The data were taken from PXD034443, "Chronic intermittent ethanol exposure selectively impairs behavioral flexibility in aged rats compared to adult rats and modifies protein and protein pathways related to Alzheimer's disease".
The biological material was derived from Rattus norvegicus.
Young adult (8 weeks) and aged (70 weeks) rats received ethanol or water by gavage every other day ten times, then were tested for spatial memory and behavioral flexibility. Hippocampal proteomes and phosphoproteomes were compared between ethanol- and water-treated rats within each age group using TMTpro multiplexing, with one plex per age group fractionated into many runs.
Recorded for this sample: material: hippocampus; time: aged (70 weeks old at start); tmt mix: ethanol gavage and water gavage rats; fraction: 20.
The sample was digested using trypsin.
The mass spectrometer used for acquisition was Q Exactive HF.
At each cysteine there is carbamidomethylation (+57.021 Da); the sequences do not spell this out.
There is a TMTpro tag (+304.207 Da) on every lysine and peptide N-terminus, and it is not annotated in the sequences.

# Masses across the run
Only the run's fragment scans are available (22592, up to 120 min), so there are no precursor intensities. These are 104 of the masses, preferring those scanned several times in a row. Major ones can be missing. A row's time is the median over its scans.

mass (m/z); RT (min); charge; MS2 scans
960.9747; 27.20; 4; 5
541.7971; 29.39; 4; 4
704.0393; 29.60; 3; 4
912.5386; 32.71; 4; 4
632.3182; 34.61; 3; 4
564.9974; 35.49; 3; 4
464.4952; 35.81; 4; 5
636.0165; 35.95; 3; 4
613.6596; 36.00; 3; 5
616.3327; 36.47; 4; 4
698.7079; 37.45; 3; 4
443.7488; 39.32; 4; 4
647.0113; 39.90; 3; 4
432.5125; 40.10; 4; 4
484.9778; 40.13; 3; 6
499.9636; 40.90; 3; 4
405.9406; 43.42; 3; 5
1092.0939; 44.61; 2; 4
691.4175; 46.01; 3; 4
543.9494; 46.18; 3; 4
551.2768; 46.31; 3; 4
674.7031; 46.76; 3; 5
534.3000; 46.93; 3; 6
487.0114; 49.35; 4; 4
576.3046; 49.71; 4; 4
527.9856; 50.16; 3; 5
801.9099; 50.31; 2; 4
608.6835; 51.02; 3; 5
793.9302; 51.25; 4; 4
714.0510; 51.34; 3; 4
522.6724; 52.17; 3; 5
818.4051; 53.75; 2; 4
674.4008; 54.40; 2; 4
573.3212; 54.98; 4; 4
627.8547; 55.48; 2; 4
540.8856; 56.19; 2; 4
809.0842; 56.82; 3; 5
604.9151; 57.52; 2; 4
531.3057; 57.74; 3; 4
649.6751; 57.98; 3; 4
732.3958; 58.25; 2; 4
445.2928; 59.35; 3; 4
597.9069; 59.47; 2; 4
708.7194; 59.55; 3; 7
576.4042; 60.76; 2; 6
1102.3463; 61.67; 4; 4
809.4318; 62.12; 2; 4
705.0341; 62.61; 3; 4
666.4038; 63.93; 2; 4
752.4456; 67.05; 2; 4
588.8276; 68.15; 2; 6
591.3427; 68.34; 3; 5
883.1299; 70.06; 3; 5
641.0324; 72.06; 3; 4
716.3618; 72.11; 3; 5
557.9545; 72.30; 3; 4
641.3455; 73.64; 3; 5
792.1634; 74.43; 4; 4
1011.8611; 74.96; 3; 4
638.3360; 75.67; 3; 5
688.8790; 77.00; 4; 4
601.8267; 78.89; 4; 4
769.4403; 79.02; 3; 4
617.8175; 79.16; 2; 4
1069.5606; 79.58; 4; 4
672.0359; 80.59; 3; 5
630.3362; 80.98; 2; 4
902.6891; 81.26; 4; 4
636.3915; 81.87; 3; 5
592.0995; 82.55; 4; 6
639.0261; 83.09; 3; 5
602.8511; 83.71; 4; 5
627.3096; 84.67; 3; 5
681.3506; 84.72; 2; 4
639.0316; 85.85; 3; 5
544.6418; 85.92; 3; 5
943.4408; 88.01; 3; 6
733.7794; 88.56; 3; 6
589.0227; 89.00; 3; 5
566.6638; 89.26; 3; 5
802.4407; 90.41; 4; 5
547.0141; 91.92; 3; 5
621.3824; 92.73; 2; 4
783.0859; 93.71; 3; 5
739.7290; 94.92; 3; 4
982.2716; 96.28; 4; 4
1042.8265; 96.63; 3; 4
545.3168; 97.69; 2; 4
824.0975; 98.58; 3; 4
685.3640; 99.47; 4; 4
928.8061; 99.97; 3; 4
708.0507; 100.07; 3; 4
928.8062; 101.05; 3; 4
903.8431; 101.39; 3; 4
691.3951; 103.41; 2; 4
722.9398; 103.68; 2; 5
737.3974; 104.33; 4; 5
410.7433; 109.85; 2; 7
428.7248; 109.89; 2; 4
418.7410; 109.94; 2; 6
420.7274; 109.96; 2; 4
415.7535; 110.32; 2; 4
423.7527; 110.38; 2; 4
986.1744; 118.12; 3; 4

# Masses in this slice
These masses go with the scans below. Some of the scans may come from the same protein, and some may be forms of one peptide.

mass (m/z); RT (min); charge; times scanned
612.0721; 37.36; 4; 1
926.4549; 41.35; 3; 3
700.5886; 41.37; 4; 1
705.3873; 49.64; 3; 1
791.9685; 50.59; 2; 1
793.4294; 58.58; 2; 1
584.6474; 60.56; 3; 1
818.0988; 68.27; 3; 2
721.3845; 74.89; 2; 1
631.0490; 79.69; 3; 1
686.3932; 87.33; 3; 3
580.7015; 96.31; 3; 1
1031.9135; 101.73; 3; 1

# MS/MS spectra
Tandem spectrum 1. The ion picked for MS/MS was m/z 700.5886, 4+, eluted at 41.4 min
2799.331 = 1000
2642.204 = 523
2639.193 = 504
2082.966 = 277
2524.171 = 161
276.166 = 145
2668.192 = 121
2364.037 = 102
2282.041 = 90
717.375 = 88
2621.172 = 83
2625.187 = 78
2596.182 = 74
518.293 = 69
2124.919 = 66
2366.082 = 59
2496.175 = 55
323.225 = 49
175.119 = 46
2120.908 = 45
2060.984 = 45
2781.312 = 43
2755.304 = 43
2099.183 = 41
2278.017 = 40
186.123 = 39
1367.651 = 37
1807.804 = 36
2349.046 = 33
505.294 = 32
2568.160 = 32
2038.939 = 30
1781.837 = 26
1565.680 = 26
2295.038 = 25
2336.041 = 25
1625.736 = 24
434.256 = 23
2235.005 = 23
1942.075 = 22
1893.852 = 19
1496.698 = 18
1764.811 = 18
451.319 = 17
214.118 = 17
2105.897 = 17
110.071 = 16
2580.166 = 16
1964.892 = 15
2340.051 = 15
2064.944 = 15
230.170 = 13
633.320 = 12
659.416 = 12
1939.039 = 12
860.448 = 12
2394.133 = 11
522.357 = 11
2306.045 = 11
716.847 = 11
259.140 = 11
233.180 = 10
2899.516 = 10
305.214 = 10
Top candidate: unknown

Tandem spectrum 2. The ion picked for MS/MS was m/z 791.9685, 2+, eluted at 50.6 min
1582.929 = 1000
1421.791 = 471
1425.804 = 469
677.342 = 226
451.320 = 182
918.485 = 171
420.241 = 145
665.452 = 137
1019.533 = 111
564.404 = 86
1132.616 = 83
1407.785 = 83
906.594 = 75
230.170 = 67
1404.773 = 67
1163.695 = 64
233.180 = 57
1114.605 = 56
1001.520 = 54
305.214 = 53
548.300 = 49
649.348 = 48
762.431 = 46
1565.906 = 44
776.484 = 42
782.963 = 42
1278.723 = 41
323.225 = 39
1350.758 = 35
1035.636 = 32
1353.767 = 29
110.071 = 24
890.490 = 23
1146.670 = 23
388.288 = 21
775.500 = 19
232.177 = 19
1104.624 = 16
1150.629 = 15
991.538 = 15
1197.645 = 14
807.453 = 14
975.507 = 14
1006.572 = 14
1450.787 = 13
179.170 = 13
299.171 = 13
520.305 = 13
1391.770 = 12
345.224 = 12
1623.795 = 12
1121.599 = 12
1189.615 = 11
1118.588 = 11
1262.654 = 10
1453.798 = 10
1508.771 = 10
Top candidate: DQEIQTLK 99%
Interpreted peaks: 1582.929 [prec], 677.342 [b3], 451.320 [y1], 918.485 [b5], 420.241 [b1], 665.452 [y3], 1019.533 [b6], 564.404 [y2], 1132.616 [b7], 906.594 [y5], 1163.695 [y7], 1114.605 [b7-H2O], 1001.520 [b6-H2O], 305.214 [intact tag], 548.300 [b2], 649.348 [a3], 776.484 [y4-NH3], 782.963 [prec-H2O^2], 1035.636 [y6], 890.490 [a5], 1146.670 [y7-NH3], 775.500 [y4-H2O], 1104.624 [a7], 991.538 [a6], 520.305 [a2]

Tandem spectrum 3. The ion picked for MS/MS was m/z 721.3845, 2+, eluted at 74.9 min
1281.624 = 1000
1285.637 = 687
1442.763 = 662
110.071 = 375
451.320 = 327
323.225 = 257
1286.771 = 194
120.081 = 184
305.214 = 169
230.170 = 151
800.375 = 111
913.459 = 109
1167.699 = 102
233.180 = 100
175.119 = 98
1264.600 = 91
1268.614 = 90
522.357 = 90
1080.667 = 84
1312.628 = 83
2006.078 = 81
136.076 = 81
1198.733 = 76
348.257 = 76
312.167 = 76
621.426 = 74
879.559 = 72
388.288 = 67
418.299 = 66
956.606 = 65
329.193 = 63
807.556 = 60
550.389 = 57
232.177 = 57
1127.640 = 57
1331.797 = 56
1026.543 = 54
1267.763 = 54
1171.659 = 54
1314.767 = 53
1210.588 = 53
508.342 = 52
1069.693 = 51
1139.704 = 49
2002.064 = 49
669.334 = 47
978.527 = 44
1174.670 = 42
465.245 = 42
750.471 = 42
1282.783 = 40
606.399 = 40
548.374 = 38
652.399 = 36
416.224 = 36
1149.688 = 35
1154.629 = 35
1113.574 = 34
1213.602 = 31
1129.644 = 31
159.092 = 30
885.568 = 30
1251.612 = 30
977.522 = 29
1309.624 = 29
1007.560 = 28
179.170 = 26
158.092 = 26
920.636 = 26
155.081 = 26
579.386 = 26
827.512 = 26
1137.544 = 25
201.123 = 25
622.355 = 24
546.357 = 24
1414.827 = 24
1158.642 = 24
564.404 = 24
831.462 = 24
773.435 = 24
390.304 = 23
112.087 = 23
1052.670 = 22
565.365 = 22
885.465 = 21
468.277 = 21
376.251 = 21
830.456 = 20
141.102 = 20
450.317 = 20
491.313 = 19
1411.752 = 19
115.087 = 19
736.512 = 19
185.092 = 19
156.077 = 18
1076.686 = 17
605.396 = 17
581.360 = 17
Top candidate: CFGMLLSPGR 90%
Interpreted peaks: 120.081 [imm F], 305.214 [intact tag], 800.375 [b4], 913.459 [b5], 175.119 [y1], 312.167 [y3-NH3], 329.193 [y3], 1026.543 [b6], 669.334 [b3], 465.245 [b1], 416.224 [y4], 1113.574 [b7], 977.522 [y9], 158.092 [y1-NH3], 773.435 [y7], 112.087 [imm R-NH3], 885.465 [a5], 830.456 [y8]

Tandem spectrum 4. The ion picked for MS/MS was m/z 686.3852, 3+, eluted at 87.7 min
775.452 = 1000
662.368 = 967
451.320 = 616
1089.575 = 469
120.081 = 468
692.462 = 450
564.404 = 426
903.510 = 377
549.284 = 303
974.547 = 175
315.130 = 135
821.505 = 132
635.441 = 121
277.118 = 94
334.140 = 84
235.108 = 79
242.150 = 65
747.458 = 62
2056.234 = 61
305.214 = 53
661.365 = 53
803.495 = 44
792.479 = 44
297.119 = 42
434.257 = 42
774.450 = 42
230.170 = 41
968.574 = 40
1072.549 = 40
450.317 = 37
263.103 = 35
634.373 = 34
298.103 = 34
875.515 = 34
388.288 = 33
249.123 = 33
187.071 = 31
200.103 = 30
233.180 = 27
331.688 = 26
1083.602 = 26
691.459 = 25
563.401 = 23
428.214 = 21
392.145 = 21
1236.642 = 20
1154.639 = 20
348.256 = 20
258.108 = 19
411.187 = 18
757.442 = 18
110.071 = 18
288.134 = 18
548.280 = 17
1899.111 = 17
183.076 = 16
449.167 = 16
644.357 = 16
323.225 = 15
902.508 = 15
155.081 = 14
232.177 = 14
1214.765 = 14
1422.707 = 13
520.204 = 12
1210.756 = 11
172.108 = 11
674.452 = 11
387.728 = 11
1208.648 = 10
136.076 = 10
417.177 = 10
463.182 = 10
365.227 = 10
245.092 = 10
Top candidate: EDLLQADFEGALK 99%
Interpreted peaks: 775.452 [b4], 662.368 [b3], 451.320 [y1], 1089.575 [b7], 120.081 [imm F], 692.462 [y4], 564.404 [y2], 903.510 [b5], 549.284 [b2], 974.547 [b6], 315.130 [internal QAD], 821.505 [y5], 635.441 [y3], 277.118 [internal FE], 334.140 [internal ADF], 235.108 [internal DF-CO], 242.150 [internal LQ], 747.458 [a4], 305.214 [intact tag], 803.495 [y5-H2O], 434.257 [b1], 968.574 [y6], 1072.549 [b7-NH3], 263.103 [internal DF], 634.373 [a3], 875.515 [a5], 249.123 [internal FE-CO], 187.071 [internal AD], 200.103 [internal QA], 1083.602 [y7], 428.214 [internal LQAD], 392.145 [internal DFE], 1236.642 [b8], 1154.639 [y8], 258.108 [internal EGA], 757.442 [b4-H2O], 449.167 [internal DFEG], 644.357 [b3-H2O], 1422.707 [b10], 172.108 [internal QA-CO], 674.452 [y4-H2O], 1208.648 [a8], 463.182 [internal ADFE]

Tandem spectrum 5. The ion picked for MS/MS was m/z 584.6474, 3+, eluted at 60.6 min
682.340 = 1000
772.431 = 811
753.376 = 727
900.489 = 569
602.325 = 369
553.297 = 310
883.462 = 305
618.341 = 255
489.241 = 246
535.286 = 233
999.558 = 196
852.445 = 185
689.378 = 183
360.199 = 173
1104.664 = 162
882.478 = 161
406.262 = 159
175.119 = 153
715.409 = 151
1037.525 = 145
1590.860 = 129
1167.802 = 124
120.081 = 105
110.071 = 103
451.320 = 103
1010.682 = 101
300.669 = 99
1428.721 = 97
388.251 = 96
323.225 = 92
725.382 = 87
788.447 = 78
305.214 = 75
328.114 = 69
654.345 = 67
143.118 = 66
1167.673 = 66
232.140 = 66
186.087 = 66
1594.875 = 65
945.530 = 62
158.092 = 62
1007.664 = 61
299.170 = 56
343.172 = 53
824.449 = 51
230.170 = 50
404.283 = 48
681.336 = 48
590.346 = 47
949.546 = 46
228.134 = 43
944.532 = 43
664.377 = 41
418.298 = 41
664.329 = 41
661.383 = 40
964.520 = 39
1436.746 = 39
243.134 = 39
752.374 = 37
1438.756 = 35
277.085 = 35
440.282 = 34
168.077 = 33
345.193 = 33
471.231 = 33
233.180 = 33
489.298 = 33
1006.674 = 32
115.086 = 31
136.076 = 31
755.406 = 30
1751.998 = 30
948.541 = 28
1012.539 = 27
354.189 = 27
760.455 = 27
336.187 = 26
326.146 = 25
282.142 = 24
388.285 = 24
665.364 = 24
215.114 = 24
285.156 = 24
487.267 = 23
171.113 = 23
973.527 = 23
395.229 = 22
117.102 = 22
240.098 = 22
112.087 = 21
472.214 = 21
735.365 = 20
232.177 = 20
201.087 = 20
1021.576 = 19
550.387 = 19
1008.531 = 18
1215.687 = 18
Top candidate: TM[Oxidation]EAVQGLLEQGR 99%
Interpreted peaks: 682.340 [b3], 772.431 [y7], 753.376 [b4], 900.489 [y8], 602.325 [y5], 553.297 [b2], 883.462 [y8-NH3], 618.341 [b3-CH4SO], 489.241 [y4], 535.286 [b2-H2O], 999.558 [y9], 852.445 [b5], 689.378 [b4-CH4SO], 360.199 [y3], 882.478 [y8-H2O], 406.262 [b1], 175.119 [y1], 715.409 [y6], 1037.525 [b7], 725.382 [a4], 788.447 [b5-CH4SO], 305.214 [intact tag], 654.345 [a3], 143.118 [internal AV-CO], 232.140 [y2], 186.087 [internal QG], 158.092 [y1-NH3], 299.170 [internal AVQ], 343.172 [y3-NH3], 824.449 [a5], 228.134 [internal VQ], 664.329 [b3-H2O], 243.134 [internal LE], 277.085 [internal M[Oxidation]E], 471.231 [y4-H2O], 489.298 [b2-CH4SO], 755.406 [y7-NH3], 215.114 [y2-NH3], 285.156 [internal VQG], 171.113 [internal AV], 973.527 [b7-CH4SO], 112.087 [imm R-NH3], 472.214 [y4-NH3], 735.365 [b4-H2O], 201.087 [internal EA]

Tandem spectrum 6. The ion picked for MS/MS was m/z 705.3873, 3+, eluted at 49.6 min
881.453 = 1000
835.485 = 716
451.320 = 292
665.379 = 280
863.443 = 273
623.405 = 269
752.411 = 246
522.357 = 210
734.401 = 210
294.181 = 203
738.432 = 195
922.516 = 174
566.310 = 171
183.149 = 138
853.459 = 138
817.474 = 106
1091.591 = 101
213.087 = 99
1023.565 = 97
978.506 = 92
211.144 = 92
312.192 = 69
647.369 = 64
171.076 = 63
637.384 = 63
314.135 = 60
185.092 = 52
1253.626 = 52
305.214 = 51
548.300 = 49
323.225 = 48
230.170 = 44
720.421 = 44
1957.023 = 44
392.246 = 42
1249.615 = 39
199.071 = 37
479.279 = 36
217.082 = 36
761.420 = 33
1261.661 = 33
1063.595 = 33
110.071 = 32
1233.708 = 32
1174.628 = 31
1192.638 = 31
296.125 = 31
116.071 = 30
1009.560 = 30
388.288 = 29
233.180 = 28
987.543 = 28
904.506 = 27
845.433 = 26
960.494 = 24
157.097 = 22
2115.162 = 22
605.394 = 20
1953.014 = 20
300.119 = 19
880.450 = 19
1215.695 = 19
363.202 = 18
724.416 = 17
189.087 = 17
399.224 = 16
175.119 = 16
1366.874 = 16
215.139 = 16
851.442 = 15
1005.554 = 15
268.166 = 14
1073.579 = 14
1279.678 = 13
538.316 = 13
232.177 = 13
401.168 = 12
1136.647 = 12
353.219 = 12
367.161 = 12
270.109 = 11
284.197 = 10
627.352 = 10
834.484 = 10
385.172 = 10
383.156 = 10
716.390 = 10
Top candidate: SSSVSEPLTSPDTAK 99%
Interpreted peaks: 881.453 [b6], 835.485 [y5], 451.320 [y1], 665.379 [b4], 863.443 [b6-H2O], 623.405 [y3], 752.411 [b5], 522.357 [y2], 734.401 [b5-H2O], 294.181 [internal PLT-H2O], 738.432 [y4], 922.516 [y6], 566.310 [b3], 183.149 [internal PL-CO], 853.459 [a6], 817.474 [y5-H2O], 1091.591 [b8], 213.087 [internal PD], 1023.565 [y7], 978.506 [b7], 211.144 [internal PL], 312.192 [internal PLT], 647.369 [b4-H2O], 171.076 [internal TS-H2O], 637.384 [a4], 314.135 [internal SEP], 185.092 [internal SP], 305.214 [intact tag], 548.300 [b3-H2O], 720.421 [y4-H2O], 392.246 [b1], 199.071 [internal SE-H2O], 479.279 [b2], 217.082 [internal SE], 1261.661 [b10-H2O], 1063.595 [a8], 1233.708 [y9], 1174.628 [b9-H2O], 1192.638 [b9], 296.125 [internal SEP-H2O], 904.506 [y6-H2O], 960.494 [b7-H2O], 157.097 [internal SP-CO], 605.394 [y3-H2O], 300.119 [internal SPD], 1215.695 [y9-H2O], 724.416 [a5], 189.087 [internal TS], 399.224 [internal PLTS], 215.139 [internal LT], 1005.554 [y7-H2O], 1073.579 [b8-H2O], 1279.678 [b10], 538.316 [a3], 401.168 [internal TSPD], 1136.647 [y8], 385.172 [internal PDTA], 716.390 [y11-H2O^2]

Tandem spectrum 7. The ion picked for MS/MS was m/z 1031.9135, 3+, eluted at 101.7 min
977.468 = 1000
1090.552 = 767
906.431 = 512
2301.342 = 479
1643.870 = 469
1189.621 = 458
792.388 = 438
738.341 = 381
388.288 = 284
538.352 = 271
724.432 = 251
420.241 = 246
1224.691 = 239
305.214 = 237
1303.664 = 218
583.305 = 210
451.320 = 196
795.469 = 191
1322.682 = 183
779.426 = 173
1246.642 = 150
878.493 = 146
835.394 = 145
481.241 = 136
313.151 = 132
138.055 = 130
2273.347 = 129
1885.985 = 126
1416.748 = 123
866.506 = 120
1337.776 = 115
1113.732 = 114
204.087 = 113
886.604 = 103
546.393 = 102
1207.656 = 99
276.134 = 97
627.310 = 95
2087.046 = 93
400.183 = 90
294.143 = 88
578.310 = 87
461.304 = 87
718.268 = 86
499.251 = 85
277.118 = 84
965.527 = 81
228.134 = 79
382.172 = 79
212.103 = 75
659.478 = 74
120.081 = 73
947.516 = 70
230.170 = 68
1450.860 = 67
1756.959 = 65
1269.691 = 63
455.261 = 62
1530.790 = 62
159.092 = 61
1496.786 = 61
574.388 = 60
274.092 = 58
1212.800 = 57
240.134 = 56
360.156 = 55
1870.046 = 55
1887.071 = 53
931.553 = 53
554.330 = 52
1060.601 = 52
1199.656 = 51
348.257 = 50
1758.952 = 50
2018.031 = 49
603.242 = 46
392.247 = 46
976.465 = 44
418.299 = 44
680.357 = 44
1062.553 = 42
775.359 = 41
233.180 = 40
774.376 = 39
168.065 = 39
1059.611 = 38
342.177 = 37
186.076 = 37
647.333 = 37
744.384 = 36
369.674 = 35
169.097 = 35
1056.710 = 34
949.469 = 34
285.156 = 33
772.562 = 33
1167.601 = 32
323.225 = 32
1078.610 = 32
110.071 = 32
Top candidate: SGECPAAIVGGINLLLKPNTSVQF 99%
Interpreted peaks: 977.468 [b7], 1090.552 [b8], 906.431 [b6], 1643.870 [b14], 1189.621 [b9], 792.388 [y7], 738.341 [b4], 1224.691 [y8], 305.214 [intact tag], 1303.664 [b11], 1246.642 [b10], 835.394 [b5], 313.151 [internal PNT], 1416.748 [b12], 1337.776 [y9], 546.393 [internal LK], 1207.656 [y8-NH3], 276.134 [y2-H2O], 627.310 [internal PNTSVQ], 400.183 [internal PNTS], 294.143 [y2], 578.310 [b3], 499.251 [internal PNTSV], 277.118 [y2-NH3], 228.134 [internal IN], 212.103 [internal PN], 659.478 [internal LLK], 120.081 [imm F], 1450.860 [y10], 1756.959 [b15], 1530.790 [b13], 240.134 [internal PAA], 1870.046 [b16], 392.247 [b1], 1062.553 [a8], 775.359 [y7-NH3], 774.376 [y7-H2O], 342.177 [internal GGIN], 169.097 [internal PA], 949.469 [a7], 285.156 [internal GIN], 772.562 [internal LLLK]

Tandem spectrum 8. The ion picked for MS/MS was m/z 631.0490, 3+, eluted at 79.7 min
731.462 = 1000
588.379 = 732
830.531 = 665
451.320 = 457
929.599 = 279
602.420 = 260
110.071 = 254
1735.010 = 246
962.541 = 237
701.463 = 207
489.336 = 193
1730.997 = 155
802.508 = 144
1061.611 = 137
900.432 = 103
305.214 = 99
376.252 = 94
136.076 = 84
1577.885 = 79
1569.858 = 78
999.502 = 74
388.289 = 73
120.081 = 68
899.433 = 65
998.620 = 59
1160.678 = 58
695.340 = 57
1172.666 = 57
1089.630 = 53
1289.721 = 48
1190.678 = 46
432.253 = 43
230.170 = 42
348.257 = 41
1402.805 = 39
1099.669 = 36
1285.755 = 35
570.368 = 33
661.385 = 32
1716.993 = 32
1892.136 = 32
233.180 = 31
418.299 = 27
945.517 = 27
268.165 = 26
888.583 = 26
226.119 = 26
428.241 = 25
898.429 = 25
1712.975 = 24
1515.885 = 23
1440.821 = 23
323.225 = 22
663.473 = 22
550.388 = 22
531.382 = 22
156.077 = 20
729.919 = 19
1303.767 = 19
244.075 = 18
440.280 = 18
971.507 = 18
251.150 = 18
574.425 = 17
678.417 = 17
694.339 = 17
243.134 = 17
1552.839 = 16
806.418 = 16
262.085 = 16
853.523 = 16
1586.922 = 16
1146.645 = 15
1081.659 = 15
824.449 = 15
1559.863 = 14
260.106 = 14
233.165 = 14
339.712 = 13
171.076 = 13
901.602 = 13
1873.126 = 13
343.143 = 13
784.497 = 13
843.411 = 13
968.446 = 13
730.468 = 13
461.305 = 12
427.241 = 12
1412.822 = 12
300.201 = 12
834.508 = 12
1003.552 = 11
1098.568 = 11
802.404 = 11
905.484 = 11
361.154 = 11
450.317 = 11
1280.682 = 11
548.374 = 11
Top candidate: ALLEVVCTLHK 99%
Interpreted peaks: 731.462 [b4], 588.379 [y2], 830.531 [b5], 451.320 [y1], 929.599 [b6], 602.420 [b3], 110.071 [imm H], 962.541 [y5], 701.463 [y3], 489.336 [b2], 802.508 [y4], 1061.611 [y6], 305.214 [intact tag], 376.252 [b1], 1160.678 [y7], 1172.666 [b8-H2O], 1089.630 [b7], 1289.721 [y8], 1190.678 [b8], 348.257 [a1], 1402.805 [y9], 1285.755 [b9-H2O], 570.368 [y2-H2O], 945.517 [y5-NH3], 1515.885 [y10], 1440.821 [b10], 1303.767 [b9], 244.075 [internal CT-H2O], 251.150 [internal LH], 574.425 [a3], 243.134 [internal LE], 262.085 [internal CT], 260.106 [internal VC], 901.602 [a6], 343.143 [internal VCT-H2O], 784.497 [y4-H2O], 1412.822 [a10], 361.154 [internal VCT]

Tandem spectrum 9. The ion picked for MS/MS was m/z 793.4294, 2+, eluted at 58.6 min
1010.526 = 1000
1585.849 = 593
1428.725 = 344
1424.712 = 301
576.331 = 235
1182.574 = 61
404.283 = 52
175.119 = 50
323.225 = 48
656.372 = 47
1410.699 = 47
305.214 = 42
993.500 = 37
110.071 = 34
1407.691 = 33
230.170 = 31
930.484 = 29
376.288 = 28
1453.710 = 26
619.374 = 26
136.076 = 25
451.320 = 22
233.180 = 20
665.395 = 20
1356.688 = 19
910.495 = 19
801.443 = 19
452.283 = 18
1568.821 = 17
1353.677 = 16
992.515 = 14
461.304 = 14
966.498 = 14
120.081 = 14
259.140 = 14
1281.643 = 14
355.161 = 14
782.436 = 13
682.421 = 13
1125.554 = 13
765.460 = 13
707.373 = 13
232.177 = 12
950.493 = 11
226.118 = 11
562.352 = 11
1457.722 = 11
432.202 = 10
Top candidate: VGDPQELN[Ammonia-loss]GITR 70%
Interpreted peaks: 1010.526 [y9], 1585.849 [prec], 576.331 [b3], 1182.574 [y11], 404.283 [b1], 175.119 [y1], 656.372 [y6], 305.214 [intact tag], 993.500 [y9-NH3], 930.484 [b6], 376.288 [a1], 801.443 [b5], 992.515 [y9-H2O], 461.304 [b2], 259.140 [y2-NH3], 355.161 [internal PQE], 1125.554 [y10], 226.118 [internal PQ]

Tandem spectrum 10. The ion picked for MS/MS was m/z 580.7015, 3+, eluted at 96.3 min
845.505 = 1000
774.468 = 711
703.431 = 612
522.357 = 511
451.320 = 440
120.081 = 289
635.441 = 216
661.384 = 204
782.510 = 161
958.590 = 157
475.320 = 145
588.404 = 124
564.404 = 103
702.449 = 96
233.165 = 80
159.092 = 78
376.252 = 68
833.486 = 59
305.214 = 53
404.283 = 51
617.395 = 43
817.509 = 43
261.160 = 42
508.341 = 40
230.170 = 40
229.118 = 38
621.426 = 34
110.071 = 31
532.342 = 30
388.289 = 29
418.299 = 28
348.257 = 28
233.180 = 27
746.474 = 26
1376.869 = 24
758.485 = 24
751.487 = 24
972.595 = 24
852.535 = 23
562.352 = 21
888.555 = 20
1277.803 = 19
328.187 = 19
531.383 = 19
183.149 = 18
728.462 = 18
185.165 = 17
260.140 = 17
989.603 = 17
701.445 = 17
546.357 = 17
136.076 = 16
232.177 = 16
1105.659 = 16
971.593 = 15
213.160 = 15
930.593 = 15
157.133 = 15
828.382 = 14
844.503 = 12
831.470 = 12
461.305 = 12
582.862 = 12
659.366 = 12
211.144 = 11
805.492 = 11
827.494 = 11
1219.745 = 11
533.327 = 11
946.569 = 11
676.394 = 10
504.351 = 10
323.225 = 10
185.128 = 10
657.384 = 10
Top candidate: AVLDAAIFLAK 99%
Interpreted peaks: 845.505 [b6], 774.468 [b5], 703.431 [b4], 522.357 [y2], 451.320 [y1], 120.081 [imm F], 635.441 [y3], 782.510 [y4], 958.590 [b7], 475.320 [b2], 588.404 [b3], 233.165 [internal IF-CO], 376.252 [b1], 305.214 [intact tag], 817.509 [a6], 261.160 [internal IF], 229.118 [internal LD], 348.257 [a1], 746.474 [a5], 328.187 [internal VLD], 185.165 [internal VL-CO], 1105.659 [b8], 213.160 [internal VL], 930.593 [a7], 157.133 [internal AI-CO], 827.494 [b6-H2O], 185.128 [internal AI]
Likely interfering peptide: LLGNMIVIVLGHHLGK (4+, m/z 581.36): 508.341 [y2], 531.383 [b2], 621.426 [y3], 702.449 [b4], 758.485 [y4], 833.486 [b5], 946.569 [b6], 1277.803 [y9], 1376.869 [y10]

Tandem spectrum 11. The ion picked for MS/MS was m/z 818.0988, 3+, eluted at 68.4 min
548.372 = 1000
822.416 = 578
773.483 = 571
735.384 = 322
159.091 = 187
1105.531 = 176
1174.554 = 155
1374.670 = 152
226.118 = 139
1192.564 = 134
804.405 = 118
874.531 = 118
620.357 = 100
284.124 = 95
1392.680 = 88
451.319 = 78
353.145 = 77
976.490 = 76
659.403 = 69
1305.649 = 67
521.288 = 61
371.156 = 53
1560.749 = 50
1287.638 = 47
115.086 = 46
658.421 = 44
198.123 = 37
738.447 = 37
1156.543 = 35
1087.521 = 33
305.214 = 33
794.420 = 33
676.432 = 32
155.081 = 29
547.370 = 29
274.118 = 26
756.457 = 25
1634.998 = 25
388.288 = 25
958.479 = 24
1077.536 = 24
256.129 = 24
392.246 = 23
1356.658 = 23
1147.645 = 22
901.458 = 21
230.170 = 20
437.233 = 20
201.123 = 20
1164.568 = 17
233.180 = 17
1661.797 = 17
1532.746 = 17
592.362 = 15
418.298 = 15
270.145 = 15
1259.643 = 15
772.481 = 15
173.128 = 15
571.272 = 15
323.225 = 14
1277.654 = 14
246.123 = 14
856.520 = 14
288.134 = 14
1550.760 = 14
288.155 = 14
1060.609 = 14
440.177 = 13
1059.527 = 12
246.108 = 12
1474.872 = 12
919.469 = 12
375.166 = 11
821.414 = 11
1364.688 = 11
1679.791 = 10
Top candidate: SEVDSPGESLSWTPQPK 99%
Interpreted peaks: 548.372 [y2], 822.416 [b5], 773.483 [y4], 735.384 [b4], 159.091 [imm W], 1105.531 [b8], 1174.554 [b9-H2O], 1374.670 [b11-H2O], 226.118 [internal PQ], 1192.564 [b9], 804.405 [b5-H2O], 874.531 [y5], 620.357 [b3], 284.124 [internal PGE], 1392.680 [b11], 451.319 [y1], 976.490 [b7], 659.403 [y3-NH3], 1305.649 [b10], 521.288 [b2], 371.156 [internal SPGE], 1560.749 [b12-H2O], 1287.638 [b10-H2O], 658.421 [y3-H2O], 198.123 [internal PQ-CO], 1087.521 [b8-H2O], 305.214 [intact tag], 794.420 [a5], 676.432 [y3], 155.081 [internal PG], 274.118 [internal SW], 756.457 [y4-NH3], 958.479 [b7-H2O], 1077.536 [a8], 392.246 [b1], 1147.645 [y7], 901.458 [b6-H2O], 201.123 [internal SL], 1164.568 [a9], 1661.797 [b13-H2O], 592.362 [a3], 270.145 [internal SLS-H2O], 173.128 [internal SL-CO], 571.272 [internal PGESLS], 1277.654 [a10], 246.123 [internal SW-CO], 856.520 [y5-H2O], 288.134 [internal WT], 288.155 [internal SLS], 1060.609 [y6], 919.469 [b6], 375.166 [internal SWT], 1364.688 [a11]

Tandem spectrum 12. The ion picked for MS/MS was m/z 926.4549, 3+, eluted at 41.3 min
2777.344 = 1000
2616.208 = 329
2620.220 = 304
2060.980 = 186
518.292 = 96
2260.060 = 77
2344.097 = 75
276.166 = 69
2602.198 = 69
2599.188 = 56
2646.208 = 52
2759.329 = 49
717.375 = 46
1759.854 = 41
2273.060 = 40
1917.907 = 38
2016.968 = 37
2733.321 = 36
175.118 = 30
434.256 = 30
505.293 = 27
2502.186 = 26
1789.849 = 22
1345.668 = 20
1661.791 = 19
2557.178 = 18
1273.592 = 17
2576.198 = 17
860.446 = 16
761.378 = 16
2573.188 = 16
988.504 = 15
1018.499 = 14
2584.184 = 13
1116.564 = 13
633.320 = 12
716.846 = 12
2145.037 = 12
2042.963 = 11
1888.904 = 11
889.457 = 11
Top candidate: EAPDTAEREETQQQVQDLETR 99%
Interpreted peaks: 2777.344 [prec], 2060.980 [y17], 518.292 [y4], 2260.060 [b17], 2344.097 [y20], 276.166 [y2], 717.375 [b4], 1759.854 [y14], 2273.060 [y19], 1917.907 [b14], 2016.968 [b15], 175.118 [y1], 434.256 [b1], 505.293 [b2], 2502.186 [b19], 1789.849 [b13], 1345.668 [y11], 1661.791 [b12], 860.446 [y7], 761.378 [y6], 988.504 [y8], 1018.499 [b7], 1116.564 [y9], 633.320 [y5], 716.846 [b10^2], 2145.037 [b16], 2042.963 [y17-H2O], 1888.904 [y15], 889.457 [b6]

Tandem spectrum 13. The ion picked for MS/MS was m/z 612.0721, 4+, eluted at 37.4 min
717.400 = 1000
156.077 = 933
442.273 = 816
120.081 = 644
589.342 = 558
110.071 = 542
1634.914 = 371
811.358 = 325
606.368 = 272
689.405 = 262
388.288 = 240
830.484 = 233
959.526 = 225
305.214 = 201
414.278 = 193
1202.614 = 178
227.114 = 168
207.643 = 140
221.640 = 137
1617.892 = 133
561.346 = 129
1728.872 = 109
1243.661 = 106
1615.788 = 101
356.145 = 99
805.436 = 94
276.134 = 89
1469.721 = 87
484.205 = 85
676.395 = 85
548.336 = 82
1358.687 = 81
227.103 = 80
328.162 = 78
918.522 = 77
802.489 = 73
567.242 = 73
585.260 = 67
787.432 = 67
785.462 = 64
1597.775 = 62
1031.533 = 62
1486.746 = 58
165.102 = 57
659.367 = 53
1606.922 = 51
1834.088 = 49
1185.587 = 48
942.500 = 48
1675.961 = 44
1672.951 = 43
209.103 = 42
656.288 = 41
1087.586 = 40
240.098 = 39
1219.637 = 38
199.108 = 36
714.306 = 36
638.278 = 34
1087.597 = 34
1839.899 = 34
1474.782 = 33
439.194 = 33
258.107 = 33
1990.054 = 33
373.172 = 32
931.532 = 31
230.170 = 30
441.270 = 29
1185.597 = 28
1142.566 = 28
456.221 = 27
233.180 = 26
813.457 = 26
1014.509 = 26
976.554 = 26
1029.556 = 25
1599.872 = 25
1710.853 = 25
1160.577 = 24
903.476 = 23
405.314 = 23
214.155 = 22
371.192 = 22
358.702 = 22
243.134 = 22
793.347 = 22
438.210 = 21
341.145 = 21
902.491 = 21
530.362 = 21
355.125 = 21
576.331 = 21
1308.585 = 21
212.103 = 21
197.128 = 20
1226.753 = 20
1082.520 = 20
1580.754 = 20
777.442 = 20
Top candidate: HFQLEQDKPEEQTAH 99%
Interpreted peaks: 717.400 [b3], 156.077 [y1], 442.273 [b1], 120.081 [imm F], 589.342 [b2], 110.071 [imm H], 1634.914 [b8], 811.358 [y7], 689.405 [a3], 830.484 [b4], 959.526 [b5], 305.214 [intact tag], 414.278 [a1], 1202.614 [b7], 227.114 [y2], 221.640 [b1^2], 1617.892 [b8-NH3], 561.346 [a2], 1728.872 [y12], 1243.661 [y8], 1615.788 [y11], 356.145 [internal PEE], 805.436 [internal EQDK], 276.134 [internal FQ], 1469.721 [y10-NH3], 484.205 [internal PEEQ], 676.395 [internal QDK], 548.336 [internal DK], 1358.687 [y9], 227.103 [internal PE], 328.162 [y3], 802.489 [a4], 585.260 [y5], 1597.775 [y11-H2O], 1486.746 [y10], 1606.922 [a8], 1185.587 [b7-NH3], 942.500 [b5-NH3], 209.103 [y2-H2O], 656.288 [internal PEEQTA], 1087.586 [b6], 240.098 [internal EQ-H2O], 199.108 [internal PE-CO], 714.306 [y6], 1839.899 [y13-NH3], 439.194 [y4-NH3], 258.107 [internal EQ], 1990.054 [b11], 931.532 [a5], 456.221 [y4], 813.457 [b4-NH3], 1710.853 [y12-H2O], 371.192 [internal QLE], 243.134 [internal LE], 793.347 [y7-H2O], 438.210 [y4-H2O], 530.362 [internal KP]

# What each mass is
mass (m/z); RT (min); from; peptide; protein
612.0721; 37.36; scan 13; HFQLEQDKPEEQTAH; Fasn
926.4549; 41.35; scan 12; EAPDTAEREETQQQVQDLETR; Homer3
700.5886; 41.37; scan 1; unlabelled; -
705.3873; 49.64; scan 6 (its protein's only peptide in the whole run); SSSVSEPLTSPDTAK; Fkbp15 (rests on one peptide)
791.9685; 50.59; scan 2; DQEIQTLK; Homer3
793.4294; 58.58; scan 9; VGDPQELN[Ammonia-loss]GITR (uncertain); Fasn, if the peptide is right
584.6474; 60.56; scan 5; TM[Oxidation]EAVQGLLEQGR; Fasn
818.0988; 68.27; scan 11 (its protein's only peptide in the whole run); SEVDSPGESLSWTPQPK; KIAA1671 homolog (A0A8I6AS67) (rests on one peptide)
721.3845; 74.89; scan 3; CFGMLLSPGR; Rabgap1l
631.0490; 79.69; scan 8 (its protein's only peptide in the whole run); ALLEVVCTLHK; Phkg1 (rests on one peptide)
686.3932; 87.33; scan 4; EDLLQADFEGALK; Rabgap1l
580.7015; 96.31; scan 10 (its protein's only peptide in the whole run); AVLDAAIFLAK; Mtmr6 (rests on one peptide)
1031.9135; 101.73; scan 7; SGECPAAIVGGINLLLKPNTSVQF; Fasn

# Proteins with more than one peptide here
- Scans 2 and 12: 2 peptides of Homer protein homolog 3 (Homer3, Q9Z2X5). These scans cover residues 265-272 and 280-300 of its 358 residues.
- Scans 3 and 4: 2 peptides of RAB GTPase activating protein 1-like (Rabgap1l, A0A8I6AXS5). These scans cover residues 330-339 and 741-753 of its 1051 residues.
- Scans 5, 7 and 13: 3 peptides of Fatty acid synthase (Fasn, P12785). These scans cover residues 177-200, 430-442 and 1509-1523 of its 2505 residues. Scan 9 may belong here too.